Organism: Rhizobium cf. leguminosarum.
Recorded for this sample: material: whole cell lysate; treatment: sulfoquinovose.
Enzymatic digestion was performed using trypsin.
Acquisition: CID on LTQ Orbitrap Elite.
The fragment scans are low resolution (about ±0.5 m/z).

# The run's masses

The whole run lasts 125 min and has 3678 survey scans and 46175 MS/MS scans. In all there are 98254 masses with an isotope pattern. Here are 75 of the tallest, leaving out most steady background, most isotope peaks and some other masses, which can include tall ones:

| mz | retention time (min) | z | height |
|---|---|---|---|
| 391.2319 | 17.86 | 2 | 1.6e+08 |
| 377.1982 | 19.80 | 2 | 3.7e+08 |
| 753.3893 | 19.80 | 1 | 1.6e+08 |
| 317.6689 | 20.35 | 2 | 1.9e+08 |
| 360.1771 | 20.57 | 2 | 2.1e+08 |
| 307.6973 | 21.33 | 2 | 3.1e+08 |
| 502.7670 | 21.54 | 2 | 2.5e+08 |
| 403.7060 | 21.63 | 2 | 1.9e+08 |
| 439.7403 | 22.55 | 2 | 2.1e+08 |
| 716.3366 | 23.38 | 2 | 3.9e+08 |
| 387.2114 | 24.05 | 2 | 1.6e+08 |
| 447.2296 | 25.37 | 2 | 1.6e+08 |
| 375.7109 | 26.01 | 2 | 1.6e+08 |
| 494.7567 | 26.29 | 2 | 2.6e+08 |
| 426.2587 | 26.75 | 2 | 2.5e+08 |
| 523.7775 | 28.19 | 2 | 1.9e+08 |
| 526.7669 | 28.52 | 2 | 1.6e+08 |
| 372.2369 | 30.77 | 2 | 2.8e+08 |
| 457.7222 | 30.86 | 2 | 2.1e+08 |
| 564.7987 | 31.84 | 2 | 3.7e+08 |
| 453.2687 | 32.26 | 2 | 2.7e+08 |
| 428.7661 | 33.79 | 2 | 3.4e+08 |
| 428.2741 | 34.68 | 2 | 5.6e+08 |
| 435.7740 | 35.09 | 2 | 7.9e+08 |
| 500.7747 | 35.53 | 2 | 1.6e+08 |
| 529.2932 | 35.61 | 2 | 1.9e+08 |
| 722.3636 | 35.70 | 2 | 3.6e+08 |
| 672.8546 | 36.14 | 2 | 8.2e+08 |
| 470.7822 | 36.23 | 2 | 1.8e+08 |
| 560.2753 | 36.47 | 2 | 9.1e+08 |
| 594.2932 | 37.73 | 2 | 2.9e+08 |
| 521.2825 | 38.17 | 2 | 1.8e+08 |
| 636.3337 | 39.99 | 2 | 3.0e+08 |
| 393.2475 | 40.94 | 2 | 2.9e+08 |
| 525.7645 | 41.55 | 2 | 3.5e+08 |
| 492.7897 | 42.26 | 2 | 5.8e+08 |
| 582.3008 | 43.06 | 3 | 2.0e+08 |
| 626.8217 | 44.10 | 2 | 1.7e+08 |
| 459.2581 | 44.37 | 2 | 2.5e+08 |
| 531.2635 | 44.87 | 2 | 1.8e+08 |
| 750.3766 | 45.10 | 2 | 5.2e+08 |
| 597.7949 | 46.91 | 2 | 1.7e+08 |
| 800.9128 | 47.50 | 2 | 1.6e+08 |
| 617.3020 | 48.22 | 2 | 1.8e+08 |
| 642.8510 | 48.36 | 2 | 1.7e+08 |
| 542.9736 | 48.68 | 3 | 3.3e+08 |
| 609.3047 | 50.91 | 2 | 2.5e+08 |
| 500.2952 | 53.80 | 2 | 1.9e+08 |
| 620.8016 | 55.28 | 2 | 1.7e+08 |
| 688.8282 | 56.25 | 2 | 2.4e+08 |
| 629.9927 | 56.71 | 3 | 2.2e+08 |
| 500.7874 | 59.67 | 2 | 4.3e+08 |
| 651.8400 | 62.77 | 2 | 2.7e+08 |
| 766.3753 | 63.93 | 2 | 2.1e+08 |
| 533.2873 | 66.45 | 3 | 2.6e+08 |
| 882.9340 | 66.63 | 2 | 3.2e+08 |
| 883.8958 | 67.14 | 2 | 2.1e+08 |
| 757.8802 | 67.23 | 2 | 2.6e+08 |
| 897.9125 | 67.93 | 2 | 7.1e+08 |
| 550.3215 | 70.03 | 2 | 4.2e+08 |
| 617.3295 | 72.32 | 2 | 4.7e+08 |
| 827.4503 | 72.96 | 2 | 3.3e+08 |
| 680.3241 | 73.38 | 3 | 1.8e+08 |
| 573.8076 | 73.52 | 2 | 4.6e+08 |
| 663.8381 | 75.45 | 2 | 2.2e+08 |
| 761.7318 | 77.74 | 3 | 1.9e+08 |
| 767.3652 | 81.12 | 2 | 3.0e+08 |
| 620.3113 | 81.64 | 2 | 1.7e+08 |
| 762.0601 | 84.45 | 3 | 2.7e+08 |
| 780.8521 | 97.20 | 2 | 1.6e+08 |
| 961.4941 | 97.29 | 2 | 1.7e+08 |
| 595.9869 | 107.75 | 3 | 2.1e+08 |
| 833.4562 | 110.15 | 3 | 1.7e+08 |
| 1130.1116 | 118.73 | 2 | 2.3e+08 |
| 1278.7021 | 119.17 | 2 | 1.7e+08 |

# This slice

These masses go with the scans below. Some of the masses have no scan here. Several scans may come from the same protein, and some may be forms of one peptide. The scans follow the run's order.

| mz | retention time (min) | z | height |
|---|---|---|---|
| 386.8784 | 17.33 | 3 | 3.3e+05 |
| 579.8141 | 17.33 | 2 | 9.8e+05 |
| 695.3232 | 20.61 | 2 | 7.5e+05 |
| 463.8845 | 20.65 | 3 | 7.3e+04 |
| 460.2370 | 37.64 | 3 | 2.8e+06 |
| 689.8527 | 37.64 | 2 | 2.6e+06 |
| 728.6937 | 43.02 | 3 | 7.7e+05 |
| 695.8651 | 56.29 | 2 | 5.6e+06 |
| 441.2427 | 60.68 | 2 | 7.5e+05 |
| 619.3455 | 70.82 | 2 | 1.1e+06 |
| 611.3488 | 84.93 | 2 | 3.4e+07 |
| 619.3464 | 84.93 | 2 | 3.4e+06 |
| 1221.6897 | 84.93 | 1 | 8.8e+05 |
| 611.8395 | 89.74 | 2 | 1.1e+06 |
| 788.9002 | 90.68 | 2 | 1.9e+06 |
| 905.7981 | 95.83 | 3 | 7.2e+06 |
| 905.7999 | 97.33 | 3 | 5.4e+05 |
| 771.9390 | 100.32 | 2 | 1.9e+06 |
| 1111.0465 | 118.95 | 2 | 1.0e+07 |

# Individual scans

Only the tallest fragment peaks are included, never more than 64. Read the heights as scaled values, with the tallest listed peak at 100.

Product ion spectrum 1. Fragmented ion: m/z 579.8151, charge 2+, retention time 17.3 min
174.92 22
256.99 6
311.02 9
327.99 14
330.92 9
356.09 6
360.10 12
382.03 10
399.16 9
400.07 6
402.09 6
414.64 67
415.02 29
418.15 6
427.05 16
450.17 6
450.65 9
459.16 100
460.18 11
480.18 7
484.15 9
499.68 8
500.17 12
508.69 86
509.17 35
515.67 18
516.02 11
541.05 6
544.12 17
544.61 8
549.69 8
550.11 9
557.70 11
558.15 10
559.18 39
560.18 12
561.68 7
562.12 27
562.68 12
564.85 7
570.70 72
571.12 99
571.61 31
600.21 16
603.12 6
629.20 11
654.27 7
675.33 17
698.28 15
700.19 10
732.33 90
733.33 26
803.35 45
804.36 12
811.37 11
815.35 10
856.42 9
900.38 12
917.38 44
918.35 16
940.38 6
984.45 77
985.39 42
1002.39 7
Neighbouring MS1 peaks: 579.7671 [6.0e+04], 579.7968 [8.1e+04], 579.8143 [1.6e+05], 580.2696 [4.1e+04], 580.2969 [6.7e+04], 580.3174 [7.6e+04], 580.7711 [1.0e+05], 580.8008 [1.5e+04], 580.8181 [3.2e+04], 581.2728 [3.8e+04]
Matched peaks: y1 (174.92) | b4 (356.09) | y3 (360.10) | a5 (399.16) | y8^2 (402.09) | b5 (427.05) | y9-18^2 (450.17) | y4 (459.16) | y4 isotope (460.18) | b6 (484.15) | y10-18^2 (499.68) | y10^2 (508.69) | y11^2 (544.12) | precursor-18^2 (571.12) | y6 (675.33) | b8 (700.19) | y7 (732.33) | y7 isotope (733.33) | y8 (803.35) | y8 isotope (804.36) | b10 (856.42) | y9-17 (900.38) | y9 (917.38) | y9 isotope (918.35) | b11 (984.45) | b11 isotope (985.39)
Likeliest peptide: AAVNAGTDVGKR
Assignment confidence: 0.99
From: Adenylate kinase (A4A59_007760, A0ACD5F8P5, Rhizobium leguminosarum)

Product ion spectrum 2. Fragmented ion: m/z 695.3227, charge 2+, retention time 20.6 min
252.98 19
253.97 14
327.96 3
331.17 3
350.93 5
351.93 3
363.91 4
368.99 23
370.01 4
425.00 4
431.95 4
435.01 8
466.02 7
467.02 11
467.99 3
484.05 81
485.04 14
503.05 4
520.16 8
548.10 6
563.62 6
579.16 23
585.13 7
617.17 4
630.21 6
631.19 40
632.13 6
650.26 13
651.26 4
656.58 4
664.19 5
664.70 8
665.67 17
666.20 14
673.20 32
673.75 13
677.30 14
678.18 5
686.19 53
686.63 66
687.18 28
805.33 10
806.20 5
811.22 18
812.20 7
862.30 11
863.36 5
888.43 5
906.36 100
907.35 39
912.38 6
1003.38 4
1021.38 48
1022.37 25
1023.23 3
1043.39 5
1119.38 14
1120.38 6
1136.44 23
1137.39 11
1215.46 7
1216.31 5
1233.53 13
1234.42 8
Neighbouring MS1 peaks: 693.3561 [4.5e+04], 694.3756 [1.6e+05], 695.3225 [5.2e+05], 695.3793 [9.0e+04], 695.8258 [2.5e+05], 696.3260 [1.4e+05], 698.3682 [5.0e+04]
Matched peaks: b3 (368.99) | b3 isotope (370.01) | b4-18 (466.02) | b4-17 (467.02) | b4-17 isotope (467.99) | b4 (484.05) | b4 isotope (485.04) | y5 (579.16) | b5 (585.13) | y11^2 (617.17) | b6-18 (664.19) | precursor-18^2 (686.63) | y7 (805.33) | y7 isotope (806.20) | b7 (811.22) | b7 isotope (812.20) | y8-18 (888.43) | y8 (906.36) | y8 isotope (907.35) | b8 (912.38) | y9-18 (1003.38) | y9 (1021.38) | y9 isotope (1022.37) | b9 (1043.39) | y10-17 (1119.38) | y10-17 isotope (1120.38) | y10 (1136.44) | y10 isotope (1137.39) | y11 (1233.53) | y11 isotope (1234.42)
Likeliest peptide: RPDDTPETMTAR
Assignment confidence: 0.99
From: Adenylate kinase (A4A59_007760, A0ACD5F8P5, Rhizobium leguminosarum)

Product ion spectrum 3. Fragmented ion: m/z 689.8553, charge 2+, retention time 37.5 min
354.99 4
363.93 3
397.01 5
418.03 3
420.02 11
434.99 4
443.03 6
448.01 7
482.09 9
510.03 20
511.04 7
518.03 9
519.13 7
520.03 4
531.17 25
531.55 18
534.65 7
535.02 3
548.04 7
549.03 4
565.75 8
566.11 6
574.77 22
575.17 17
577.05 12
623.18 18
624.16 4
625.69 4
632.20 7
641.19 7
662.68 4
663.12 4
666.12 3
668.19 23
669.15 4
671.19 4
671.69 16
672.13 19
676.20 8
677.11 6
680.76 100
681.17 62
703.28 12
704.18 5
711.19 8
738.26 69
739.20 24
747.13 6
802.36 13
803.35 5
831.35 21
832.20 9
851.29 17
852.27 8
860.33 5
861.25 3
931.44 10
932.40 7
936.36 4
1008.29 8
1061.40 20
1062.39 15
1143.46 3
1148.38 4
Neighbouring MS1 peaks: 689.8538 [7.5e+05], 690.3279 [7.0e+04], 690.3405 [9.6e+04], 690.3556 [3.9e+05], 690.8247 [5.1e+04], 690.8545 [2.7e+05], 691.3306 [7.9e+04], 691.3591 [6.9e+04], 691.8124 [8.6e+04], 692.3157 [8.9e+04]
Matched peaks: y3 (354.99) | b4-18 (397.01) | b5-18 (510.03) | b5-18 isotope (511.04) | y4 (518.03) | y9^2 (531.17) | y10^2 (574.77) | b6-18 (623.18) | b6-18 isotope (624.16) | b6 (641.19) | y5-18 (663.12) | precursor-18^2 (680.76) | y6 (738.26) | y6 isotope (739.20) | y7 (851.29) | y7 isotope (852.27) | y9 (1061.40) | y9 isotope (1062.39) | b10-18 (1143.46) | y10 (1148.38)
Likeliest peptide: ETSPLIGYYHAK
Assignment confidence: 0.99
From: Adenylate kinase (A4A59_007760, A0ACD5F8P5, Rhizobium leguminosarum)

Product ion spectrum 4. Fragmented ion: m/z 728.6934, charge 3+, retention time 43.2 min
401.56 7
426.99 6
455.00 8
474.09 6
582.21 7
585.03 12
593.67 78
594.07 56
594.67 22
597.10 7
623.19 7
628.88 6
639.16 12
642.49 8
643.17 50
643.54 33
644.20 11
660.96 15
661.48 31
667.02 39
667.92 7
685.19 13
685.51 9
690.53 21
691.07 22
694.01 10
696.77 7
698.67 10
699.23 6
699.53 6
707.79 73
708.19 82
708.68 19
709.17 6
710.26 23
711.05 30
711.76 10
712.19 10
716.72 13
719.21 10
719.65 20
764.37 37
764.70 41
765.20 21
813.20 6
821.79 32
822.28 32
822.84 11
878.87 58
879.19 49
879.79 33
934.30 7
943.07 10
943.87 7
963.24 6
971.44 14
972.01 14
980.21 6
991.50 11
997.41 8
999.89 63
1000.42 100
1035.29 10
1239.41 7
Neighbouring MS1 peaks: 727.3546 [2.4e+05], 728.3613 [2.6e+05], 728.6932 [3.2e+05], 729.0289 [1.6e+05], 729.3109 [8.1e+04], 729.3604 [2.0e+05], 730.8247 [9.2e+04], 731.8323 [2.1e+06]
Matched peaks: no assignments
Likeliest peptide: not identified

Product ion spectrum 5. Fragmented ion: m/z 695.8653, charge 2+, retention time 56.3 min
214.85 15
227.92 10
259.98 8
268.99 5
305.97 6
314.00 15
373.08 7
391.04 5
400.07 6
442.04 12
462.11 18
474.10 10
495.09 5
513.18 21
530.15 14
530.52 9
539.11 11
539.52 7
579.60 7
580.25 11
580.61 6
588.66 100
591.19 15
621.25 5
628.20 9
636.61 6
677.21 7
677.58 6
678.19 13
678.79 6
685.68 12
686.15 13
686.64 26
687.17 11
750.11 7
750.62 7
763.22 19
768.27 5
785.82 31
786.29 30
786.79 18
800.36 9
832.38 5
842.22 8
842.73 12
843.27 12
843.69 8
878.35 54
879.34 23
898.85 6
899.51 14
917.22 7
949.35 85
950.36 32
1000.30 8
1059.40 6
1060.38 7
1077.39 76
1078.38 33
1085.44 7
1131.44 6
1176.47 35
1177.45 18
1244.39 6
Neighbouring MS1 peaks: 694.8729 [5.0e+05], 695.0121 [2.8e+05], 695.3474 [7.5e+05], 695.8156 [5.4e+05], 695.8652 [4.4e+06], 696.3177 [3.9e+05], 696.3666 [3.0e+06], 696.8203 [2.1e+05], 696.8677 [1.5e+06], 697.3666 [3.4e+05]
Matched peaks: y2 (259.98) | b3 (314.00) | y3 (391.04) | b4 (442.04) | y4 (462.11) | b5-18 (495.09) | b5 (513.18) | y10-18^2 (530.15) | y10^2 (539.11) | y11^2 (588.66) | y5 (591.19) | b6 (628.20) | precursor-18^2 (686.64) | y7 (763.22) | b8 (800.36) | y8 (878.35) | y8 isotope (879.34) | y9 (949.35) | y9 isotope (950.36) | b10 (1000.30) | y10-18 (1059.40) | y10-17 (1060.38) | y10 (1077.39) | y10 isotope (1078.38) | b11 (1131.44) | y11 (1176.47) | y11 isotope (1177.45) | b12 (1244.39)
Likeliest peptide: TLVQADATEAMLK
Assignment confidence: 0.99
From: Adenylate kinase (A4A59_007760, A0ACD5F8P5, Rhizobium leguminosarum)

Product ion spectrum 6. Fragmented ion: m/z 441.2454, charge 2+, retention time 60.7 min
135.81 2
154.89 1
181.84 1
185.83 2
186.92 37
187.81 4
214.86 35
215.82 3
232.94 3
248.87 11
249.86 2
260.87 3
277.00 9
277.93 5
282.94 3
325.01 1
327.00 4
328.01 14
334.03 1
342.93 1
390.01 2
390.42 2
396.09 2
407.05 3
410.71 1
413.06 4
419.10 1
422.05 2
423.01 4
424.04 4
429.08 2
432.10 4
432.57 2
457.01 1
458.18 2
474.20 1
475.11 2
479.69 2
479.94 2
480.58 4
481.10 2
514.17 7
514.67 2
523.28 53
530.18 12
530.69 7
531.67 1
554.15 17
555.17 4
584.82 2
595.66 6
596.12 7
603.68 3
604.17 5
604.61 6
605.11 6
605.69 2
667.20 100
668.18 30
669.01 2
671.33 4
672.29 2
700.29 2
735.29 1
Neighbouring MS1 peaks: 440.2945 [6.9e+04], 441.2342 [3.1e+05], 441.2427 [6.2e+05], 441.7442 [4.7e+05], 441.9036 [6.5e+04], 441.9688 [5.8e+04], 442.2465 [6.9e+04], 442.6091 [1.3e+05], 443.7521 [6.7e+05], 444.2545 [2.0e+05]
Matched peaks: a2 (186.92) | b2 (214.86) | b3 (328.01) | y3 (407.05) | y4 (554.15) | y4 isotope (555.17) | b5 (604.17) | y5 (667.20) | y5 isotope (668.18)
Likeliest peptide: TLLFEMK
Assignment confidence: 0.90
From: Beta-ketothiolase (HLI17_05710, A0A7Y2W482, Rhizobium laguerreae)

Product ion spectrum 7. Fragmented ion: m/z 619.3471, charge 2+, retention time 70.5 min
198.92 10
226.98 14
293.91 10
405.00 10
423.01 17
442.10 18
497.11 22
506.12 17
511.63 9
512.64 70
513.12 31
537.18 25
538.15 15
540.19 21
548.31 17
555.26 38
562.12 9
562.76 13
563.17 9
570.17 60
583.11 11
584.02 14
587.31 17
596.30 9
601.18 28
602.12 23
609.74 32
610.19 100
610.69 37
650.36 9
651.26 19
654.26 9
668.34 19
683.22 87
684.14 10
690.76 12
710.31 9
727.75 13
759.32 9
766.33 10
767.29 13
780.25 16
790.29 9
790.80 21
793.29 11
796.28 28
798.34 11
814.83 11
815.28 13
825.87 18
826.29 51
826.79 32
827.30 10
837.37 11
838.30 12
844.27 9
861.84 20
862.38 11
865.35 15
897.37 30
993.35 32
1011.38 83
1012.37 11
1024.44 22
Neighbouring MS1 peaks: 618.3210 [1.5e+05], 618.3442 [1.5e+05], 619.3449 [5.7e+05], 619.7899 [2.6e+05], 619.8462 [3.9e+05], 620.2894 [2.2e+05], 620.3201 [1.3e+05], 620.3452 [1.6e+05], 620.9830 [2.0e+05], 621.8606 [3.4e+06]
Matched peaks: b2 (226.98) | y2 (293.91) | y3 (423.01) | b4 (442.10) | y8^2 (506.12) | b5-18 (537.18) | b5 (555.26) | y9^2 (562.76) | y4 (570.17) | precursor-18^2 (610.19) | b6-18 (650.36) | b6 (668.34) | y5 (683.22) | y5 isotope (684.14) | y6 (796.28) | b7-17 (798.34) | y7 (897.37) | y8 (1011.38) | y8 isotope (1012.37)
Likeliest peptide: ILNTLLFEM(ox)K
Assignment confidence: 0.99
From: Beta-ketothiolase (HLI17_05710, A0A7Y2W482, Rhizobium laguerreae)

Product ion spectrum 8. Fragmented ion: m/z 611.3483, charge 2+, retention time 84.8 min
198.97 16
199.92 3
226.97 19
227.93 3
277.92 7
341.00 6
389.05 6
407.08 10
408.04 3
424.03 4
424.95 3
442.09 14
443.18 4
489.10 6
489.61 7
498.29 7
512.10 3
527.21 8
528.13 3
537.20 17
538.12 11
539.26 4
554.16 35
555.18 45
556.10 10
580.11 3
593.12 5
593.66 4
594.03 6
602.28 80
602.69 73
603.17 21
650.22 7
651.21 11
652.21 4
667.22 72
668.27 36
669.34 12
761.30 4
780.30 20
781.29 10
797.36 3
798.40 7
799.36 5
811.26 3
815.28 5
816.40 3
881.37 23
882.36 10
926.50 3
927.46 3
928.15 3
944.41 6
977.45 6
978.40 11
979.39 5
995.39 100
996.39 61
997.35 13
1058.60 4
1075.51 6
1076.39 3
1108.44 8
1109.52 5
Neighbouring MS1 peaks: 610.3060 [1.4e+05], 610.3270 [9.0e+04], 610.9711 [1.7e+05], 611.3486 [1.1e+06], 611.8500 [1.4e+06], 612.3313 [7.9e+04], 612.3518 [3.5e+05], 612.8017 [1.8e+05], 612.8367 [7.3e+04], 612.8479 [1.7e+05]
Compared with scan 7, the neutral mass is about 16.00 Da lighter. Shared peaks include scan 7's b2, b4 and b5. Shifted by that mass: that scan's y2 to 277.92, y3 to 407.08, y4 to 554.16, y5 to 667.22, y6 to 780.30.
Matched peaks: a2 (198.97) | b2 (226.97) | y2 (277.92) | b3 (341.00) | y3-18 (389.05) | y3 (407.08) | y3 isotope (408.04) | b4 (442.09) | b4 isotope (443.18) | y8^2 (498.29) | a5 (527.21) | b5-18 (537.20) | y4 (554.16) | b5 (555.18) | b5 isotope (556.10) | precursor-18^2 (602.28) | b6-17 (651.21) | b6-17 isotope (652.21) | y5 (667.22) | y6 (780.30) | y6 isotope (781.29) | b7-18 (797.36) | b7-17 (798.40) | b7 (815.28) | b7 isotope (816.40) | y7 (881.37) | y7 isotope (882.36) | b8-18 (926.50) | b8-17 (927.46) | b8 (944.41) | y8-18 (977.45) | y8-17 (978.40) | y8-17 isotope (979.39) | y8 (995.39) | y8 isotope (996.39) | b9 (1075.51) | b9 isotope (1076.39) | y9 (1108.44) | y9 isotope (1109.52)
Likeliest peptide: ILNTLLFEMK
Assignment confidence: 0.99
From: Beta-ketothiolase (HLI17_05710, A0A7Y2W482, Rhizobium laguerreae)

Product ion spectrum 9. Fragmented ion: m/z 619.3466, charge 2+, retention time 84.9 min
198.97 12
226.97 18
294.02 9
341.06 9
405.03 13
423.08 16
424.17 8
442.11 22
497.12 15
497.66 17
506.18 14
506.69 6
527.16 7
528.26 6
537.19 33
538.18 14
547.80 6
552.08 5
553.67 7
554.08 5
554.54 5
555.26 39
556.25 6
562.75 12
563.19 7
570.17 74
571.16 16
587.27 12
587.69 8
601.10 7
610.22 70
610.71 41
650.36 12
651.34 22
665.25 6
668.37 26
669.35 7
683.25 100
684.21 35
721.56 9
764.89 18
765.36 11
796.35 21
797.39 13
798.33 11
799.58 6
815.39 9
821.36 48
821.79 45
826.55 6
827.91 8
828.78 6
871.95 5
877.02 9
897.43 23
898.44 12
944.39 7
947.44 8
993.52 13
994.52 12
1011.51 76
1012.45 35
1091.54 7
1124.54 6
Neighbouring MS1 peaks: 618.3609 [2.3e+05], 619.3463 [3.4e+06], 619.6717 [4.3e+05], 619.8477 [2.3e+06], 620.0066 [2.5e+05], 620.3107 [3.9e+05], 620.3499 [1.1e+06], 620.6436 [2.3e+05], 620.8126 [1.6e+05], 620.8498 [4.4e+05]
The same precursor as scan 7, but 14 min later. Shared peaks include that scan's y3, y4, y5, y6, y7, y8, y8^2 and y9^2.
Matched peaks: a2 (198.97) | b2 (226.97) | y2 (294.02) | b3 (341.06) | y3-18 (405.03) | y3 (423.08) | b4 (442.11) | y8^2 (506.18) | b5-18 (537.19) | b5-18 isotope (538.18) | y4-18 (552.08) | y9-18^2 (553.67) | b5 (555.26) | b5 isotope (556.25) | y9^2 (562.75) | y4 (570.17) | y4 isotope (571.16) | precursor-18^2 (610.22) | b6-18 (650.36) | b6-17 (651.34) | y5-18 (665.25) | b6 (668.37) | b6 isotope (669.35) | y5 (683.25) | y5 isotope (684.21) | y6 (796.35) | b7 (815.39) | y7 (897.43) | y7 isotope (898.44) | b8 (944.39) | y8-18 (993.52) | y8 (1011.51) | y8 isotope (1012.45) | b9 (1091.54) | y9 (1124.54)
Likeliest peptide: ILNTLLFEM(ox)K
Assignment confidence: 0.99
From: Beta-ketothiolase (HLI17_05710, A0A7Y2W482, Rhizobium laguerreae)

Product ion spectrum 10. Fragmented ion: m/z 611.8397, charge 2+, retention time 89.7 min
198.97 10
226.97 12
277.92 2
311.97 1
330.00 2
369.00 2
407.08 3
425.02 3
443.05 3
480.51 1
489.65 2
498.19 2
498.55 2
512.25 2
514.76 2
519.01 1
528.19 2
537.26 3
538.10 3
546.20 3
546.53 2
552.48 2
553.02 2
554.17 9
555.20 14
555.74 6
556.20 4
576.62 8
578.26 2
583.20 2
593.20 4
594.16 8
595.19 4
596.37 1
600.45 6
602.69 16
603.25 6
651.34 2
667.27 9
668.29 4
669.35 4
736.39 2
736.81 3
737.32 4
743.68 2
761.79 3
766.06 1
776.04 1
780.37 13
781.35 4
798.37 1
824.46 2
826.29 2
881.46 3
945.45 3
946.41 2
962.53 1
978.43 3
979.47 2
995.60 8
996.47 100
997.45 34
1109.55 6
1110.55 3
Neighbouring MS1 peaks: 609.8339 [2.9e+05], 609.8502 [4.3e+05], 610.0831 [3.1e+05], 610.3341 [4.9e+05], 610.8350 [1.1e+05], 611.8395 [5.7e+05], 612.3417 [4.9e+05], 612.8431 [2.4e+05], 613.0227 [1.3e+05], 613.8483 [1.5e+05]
Compared with scan 8, this peptide measures about 0.98 Da heavier. The peaks in common include that scan's b2, y3, y4, y5, y6 and y7.
Matched peaks: a2 (198.97) | b2 (226.97) | y3 (407.08) | b4 (443.05) | y4-17 (537.26) | y9-18^2 (546.20) | y4 (554.17) | y9^2 (555.20) | precursor-18^2 (602.69) | y5 (667.27) | y5 isotope (668.29) | b6 (669.35) | y6 (780.37) | y6 isotope (781.35) | y7 (881.46) | b8 (945.45) | b8 isotope (946.41) | y8-18 (978.43) | y8 (996.47) | y8 isotope (997.45) | y9 (1109.55) | y9 isotope (1110.55)
Likeliest peptide: ILN(deam)TLLFEMK
Assignment confidence: 0.99
From: Beta-ketothiolase (HLI17_05710, A0A7Y2W482, Rhizobium laguerreae)

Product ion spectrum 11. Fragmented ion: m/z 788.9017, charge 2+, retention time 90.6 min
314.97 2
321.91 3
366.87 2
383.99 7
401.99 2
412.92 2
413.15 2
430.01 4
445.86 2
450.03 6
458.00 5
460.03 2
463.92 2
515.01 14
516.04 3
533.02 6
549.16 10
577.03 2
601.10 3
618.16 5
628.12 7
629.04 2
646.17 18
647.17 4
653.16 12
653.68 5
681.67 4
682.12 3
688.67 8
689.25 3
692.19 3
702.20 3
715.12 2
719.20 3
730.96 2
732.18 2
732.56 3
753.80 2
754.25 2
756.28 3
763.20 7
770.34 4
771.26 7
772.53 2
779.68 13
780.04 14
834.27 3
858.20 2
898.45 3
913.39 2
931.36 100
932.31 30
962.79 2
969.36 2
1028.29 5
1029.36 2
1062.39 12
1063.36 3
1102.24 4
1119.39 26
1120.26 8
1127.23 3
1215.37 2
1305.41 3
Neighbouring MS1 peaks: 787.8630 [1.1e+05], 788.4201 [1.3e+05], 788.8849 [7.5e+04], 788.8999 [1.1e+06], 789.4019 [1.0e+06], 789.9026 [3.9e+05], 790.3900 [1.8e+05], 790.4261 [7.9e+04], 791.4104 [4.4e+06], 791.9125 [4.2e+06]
Matched peaks: no assignments
Likeliest peptide: not identified

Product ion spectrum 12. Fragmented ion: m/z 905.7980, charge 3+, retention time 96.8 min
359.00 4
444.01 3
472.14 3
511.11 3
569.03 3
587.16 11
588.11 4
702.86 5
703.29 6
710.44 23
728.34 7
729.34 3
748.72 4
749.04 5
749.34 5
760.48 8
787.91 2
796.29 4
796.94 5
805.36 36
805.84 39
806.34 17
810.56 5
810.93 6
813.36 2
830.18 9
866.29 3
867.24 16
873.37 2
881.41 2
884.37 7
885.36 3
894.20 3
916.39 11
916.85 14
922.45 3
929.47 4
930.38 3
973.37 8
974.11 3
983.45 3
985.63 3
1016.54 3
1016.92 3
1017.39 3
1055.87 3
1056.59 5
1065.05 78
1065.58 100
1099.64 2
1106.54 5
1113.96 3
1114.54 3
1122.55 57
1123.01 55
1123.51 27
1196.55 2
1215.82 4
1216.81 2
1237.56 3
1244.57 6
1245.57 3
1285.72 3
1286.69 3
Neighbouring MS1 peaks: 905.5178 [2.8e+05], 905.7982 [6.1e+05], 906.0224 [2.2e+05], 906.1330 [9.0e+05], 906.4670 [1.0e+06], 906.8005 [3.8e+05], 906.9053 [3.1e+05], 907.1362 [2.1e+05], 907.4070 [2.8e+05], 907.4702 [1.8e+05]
Matched peaks: b4 (472.14) | b5 (587.16) | b5 isotope (588.11) | y16^2 (702.86) | y23^3 or y8-18 (710.44) | y8 (728.34) | y8 isotope (729.34) | y17^2 (760.48) | b16^2 (805.84) | y26^3 (830.18) | y19^2 (867.24) | b8 (884.37) | b8 isotope (885.36) | y20^2 (916.39) | y10 (922.45) | b9 (983.45) | y22^2 (1016.54) | y23^2 (1065.05) | b22^2 (1099.64) | y12 (1106.54) | y24^2 (1122.55) | b11 (1196.55) | y25^2 (1215.82)
Likeliest peptide: DLGWDPSIVNVN(deam)GGAIAIGHPIGASGAR
Assignment confidence: 0.90
From: Beta-ketothiolase (HLI17_05710, A0A7Y2W482, Rhizobium laguerreae)

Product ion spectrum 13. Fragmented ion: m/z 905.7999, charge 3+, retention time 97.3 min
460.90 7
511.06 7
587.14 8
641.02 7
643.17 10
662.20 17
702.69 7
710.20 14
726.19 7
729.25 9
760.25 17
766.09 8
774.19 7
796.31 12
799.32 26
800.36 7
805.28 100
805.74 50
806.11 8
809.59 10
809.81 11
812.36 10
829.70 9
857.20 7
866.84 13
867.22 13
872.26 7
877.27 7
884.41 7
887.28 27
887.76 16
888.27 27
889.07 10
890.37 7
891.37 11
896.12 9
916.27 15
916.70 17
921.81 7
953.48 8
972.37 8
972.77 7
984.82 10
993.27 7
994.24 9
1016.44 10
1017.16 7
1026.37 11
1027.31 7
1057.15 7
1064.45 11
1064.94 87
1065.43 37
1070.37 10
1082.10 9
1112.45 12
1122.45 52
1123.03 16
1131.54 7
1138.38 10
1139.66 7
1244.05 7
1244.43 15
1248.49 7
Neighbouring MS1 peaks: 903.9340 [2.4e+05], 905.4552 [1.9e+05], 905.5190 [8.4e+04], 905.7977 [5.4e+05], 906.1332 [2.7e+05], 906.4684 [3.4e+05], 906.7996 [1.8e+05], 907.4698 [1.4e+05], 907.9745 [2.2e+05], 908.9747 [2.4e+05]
Matched peaks: b5 (587.14) | b16^2 (805.28) | y18^2 (809.81) | y19^2 (866.84) | b8 (884.41) | y20^2 (916.70) | y22^2 (1016.44) | y23^2 (1064.94) | y24^2 (1122.45) | y26^2 (1244.43)
Likeliest peptide: DLGWDPSIVNVN(deam)GGAIAIGHPIGASGAR
Assignment confidence: 0.35
From: Beta-ketothiolase (HLI17_05710, A0A7Y2W482, Rhizobium laguerreae), if the peptide is right

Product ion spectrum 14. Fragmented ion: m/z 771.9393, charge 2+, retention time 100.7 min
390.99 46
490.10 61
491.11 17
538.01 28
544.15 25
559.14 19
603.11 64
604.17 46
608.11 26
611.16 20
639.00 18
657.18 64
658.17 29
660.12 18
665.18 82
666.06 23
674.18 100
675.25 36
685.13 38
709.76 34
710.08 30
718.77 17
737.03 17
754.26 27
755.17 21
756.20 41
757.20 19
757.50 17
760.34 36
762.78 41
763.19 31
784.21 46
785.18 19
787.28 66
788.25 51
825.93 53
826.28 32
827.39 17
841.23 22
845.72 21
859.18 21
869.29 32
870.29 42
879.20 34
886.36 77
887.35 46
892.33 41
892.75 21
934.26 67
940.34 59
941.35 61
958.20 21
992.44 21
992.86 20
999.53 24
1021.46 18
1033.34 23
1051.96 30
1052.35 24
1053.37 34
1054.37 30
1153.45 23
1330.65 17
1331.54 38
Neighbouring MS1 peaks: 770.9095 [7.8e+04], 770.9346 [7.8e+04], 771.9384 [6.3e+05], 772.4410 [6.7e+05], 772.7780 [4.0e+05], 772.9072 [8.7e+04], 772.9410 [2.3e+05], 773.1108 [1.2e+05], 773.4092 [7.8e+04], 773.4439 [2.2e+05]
Matched peaks: y3 (390.99) | y4 (490.10) | y4 isotope (491.11) | b5 (544.15) | y5 (603.11) | b6 (657.18) | b6 isotope (658.17) | y6 (674.18) | y6 isotope (675.25) | b7 (756.20) | b7 isotope (757.20) | precursor-18^2 (762.78) | y7 (787.28) | b8 (869.29) | y8 (886.36) | y8 isotope (887.35) | b9 (940.34) | y9 (999.53) | b10 (1053.37) | y12 (1330.65)
Likeliest peptide: LVSDEIVIAIVSER
Assignment confidence: 0.99
From: Adenylate kinase (A4A59_007760, A0ACD5F8P5, Rhizobium leguminosarum)

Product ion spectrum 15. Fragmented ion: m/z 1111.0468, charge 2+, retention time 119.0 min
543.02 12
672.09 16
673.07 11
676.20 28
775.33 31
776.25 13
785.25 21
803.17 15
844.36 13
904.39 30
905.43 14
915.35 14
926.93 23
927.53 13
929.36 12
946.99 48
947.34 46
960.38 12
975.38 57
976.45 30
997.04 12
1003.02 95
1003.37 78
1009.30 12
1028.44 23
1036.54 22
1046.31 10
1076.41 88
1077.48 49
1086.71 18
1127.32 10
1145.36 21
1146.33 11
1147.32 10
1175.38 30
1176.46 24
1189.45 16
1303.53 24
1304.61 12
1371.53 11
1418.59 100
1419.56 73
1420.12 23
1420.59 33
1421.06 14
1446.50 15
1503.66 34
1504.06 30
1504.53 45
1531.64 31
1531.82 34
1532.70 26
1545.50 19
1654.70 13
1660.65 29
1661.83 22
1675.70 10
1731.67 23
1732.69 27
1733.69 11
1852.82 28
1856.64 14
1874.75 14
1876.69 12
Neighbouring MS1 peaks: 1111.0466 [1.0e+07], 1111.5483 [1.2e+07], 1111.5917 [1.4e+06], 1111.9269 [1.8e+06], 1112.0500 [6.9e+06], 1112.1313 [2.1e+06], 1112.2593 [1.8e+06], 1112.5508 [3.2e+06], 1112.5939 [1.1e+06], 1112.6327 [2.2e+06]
Matched peaks: b6-18 (543.02) | b7-18 (672.09) | y6 (676.20) | y7 (775.33) | y7 isotope (776.25) | b8-18 (785.25) | b8 (803.17) | y8 (904.39) | y8 isotope (905.43) | y18^2 (960.38) | y9 (975.38) | y9 isotope (976.45) | b10 (1046.31) | y10 (1076.41) | y10 isotope (1077.48) | b11-18 (1127.32) | b11 (1145.36) | b11 isotope (1146.33) | y11 (1175.38) | y11 isotope (1176.46) | y12 (1303.53) | y12 isotope (1304.61) | y13 (1418.59) | y13 isotope (1419.56) | b14 (1446.50) | y14 (1531.82) | y14 isotope (1532.70) | b15 (1545.50) | y15 (1660.65) | y15 isotope (1661.83) | y16 (1731.67) | y16 isotope (1732.69) | b18-18 (1856.64) | b18 (1874.75)
Likeliest peptide: SVDGMAEIDQVTAEVESILSK
Assignment confidence: 0.99
From: Adenylate kinase (A4A59_007760, A0ACD5F8P5, Rhizobium leguminosarum)

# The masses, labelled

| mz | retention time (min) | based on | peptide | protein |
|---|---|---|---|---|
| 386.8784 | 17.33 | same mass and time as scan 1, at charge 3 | AAVNAGTDVGKR | Adenylate kinase (A0ACD5F8P5) |
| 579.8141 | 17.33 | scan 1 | AAVNAGTDVGKR | Adenylate kinase (A0ACD5F8P5) |
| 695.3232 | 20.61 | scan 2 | RPDDTPETMTAR | Adenylate kinase (A0ACD5F8P5) |
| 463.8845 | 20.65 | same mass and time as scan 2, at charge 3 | RPDDTPETMTAR | Adenylate kinase (A0ACD5F8P5) |
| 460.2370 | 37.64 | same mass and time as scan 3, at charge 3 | ETSPLIGYYHAK | Adenylate kinase (A0ACD5F8P5) |
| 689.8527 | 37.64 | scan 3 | ETSPLIGYYHAK | Adenylate kinase (A0ACD5F8P5) |
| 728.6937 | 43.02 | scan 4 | unassigned | - |
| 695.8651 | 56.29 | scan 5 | TLVQADATEAMLK | Adenylate kinase (A0ACD5F8P5) |
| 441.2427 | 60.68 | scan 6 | TLLFEMK | Beta-ketothiolase (A0A7Y2W482) |
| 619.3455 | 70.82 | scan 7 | ILNTLLFEM(ox)K | Beta-ketothiolase (A0A7Y2W482) |
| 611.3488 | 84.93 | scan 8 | ILNTLLFEMK | Beta-ketothiolase (A0A7Y2W482) |
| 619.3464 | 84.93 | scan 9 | ILNTLLFEM(ox)K | Beta-ketothiolase (A0A7Y2W482) |
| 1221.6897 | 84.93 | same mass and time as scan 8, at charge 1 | ILNTLLFEMK | Beta-ketothiolase (A0A7Y2W482) |
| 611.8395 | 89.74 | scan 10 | ILN(deam)TLLFEMK | Beta-ketothiolase (A0A7Y2W482) |
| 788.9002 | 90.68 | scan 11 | unassigned | - |
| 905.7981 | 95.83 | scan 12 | DLGWDPSIVNVN(deam)GGAIAIGHPIGASGAR | Beta-ketothiolase (A0A7Y2W482) |
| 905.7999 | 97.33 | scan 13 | DLGWDPSIVNVN(deam)GGAIAIGHPIGASGAR (only a guess) | Beta-ketothiolase (A0A7Y2W482), if the peptide is right |
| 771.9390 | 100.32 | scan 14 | LVSDEIVIAIVSER | Adenylate kinase (A0ACD5F8P5) |
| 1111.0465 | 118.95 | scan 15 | SVDGMAEIDQVTAEVESILSK | Adenylate kinase (A0ACD5F8P5) |

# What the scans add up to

- Scans 1, 2, 3, 5, 14 and 15: 6 peptides of Adenylate kinase (A4A59_007760, A0ACD5F8P5, Rhizobium leguminosarum). These scans cover residues 37-48, 58-71, 89-101, 161-172, 179-190 and 195-215 of its 216 residues.
- Scans 6, 7, 8, 9, 10 and 12: 3 peptides of Beta-ketothiolase (HLI17_05710, A0A7Y2W482, Rhizobium laguerreae). These scans cover residues 330-367 of its 393 residues. Scan 13 may belong here too.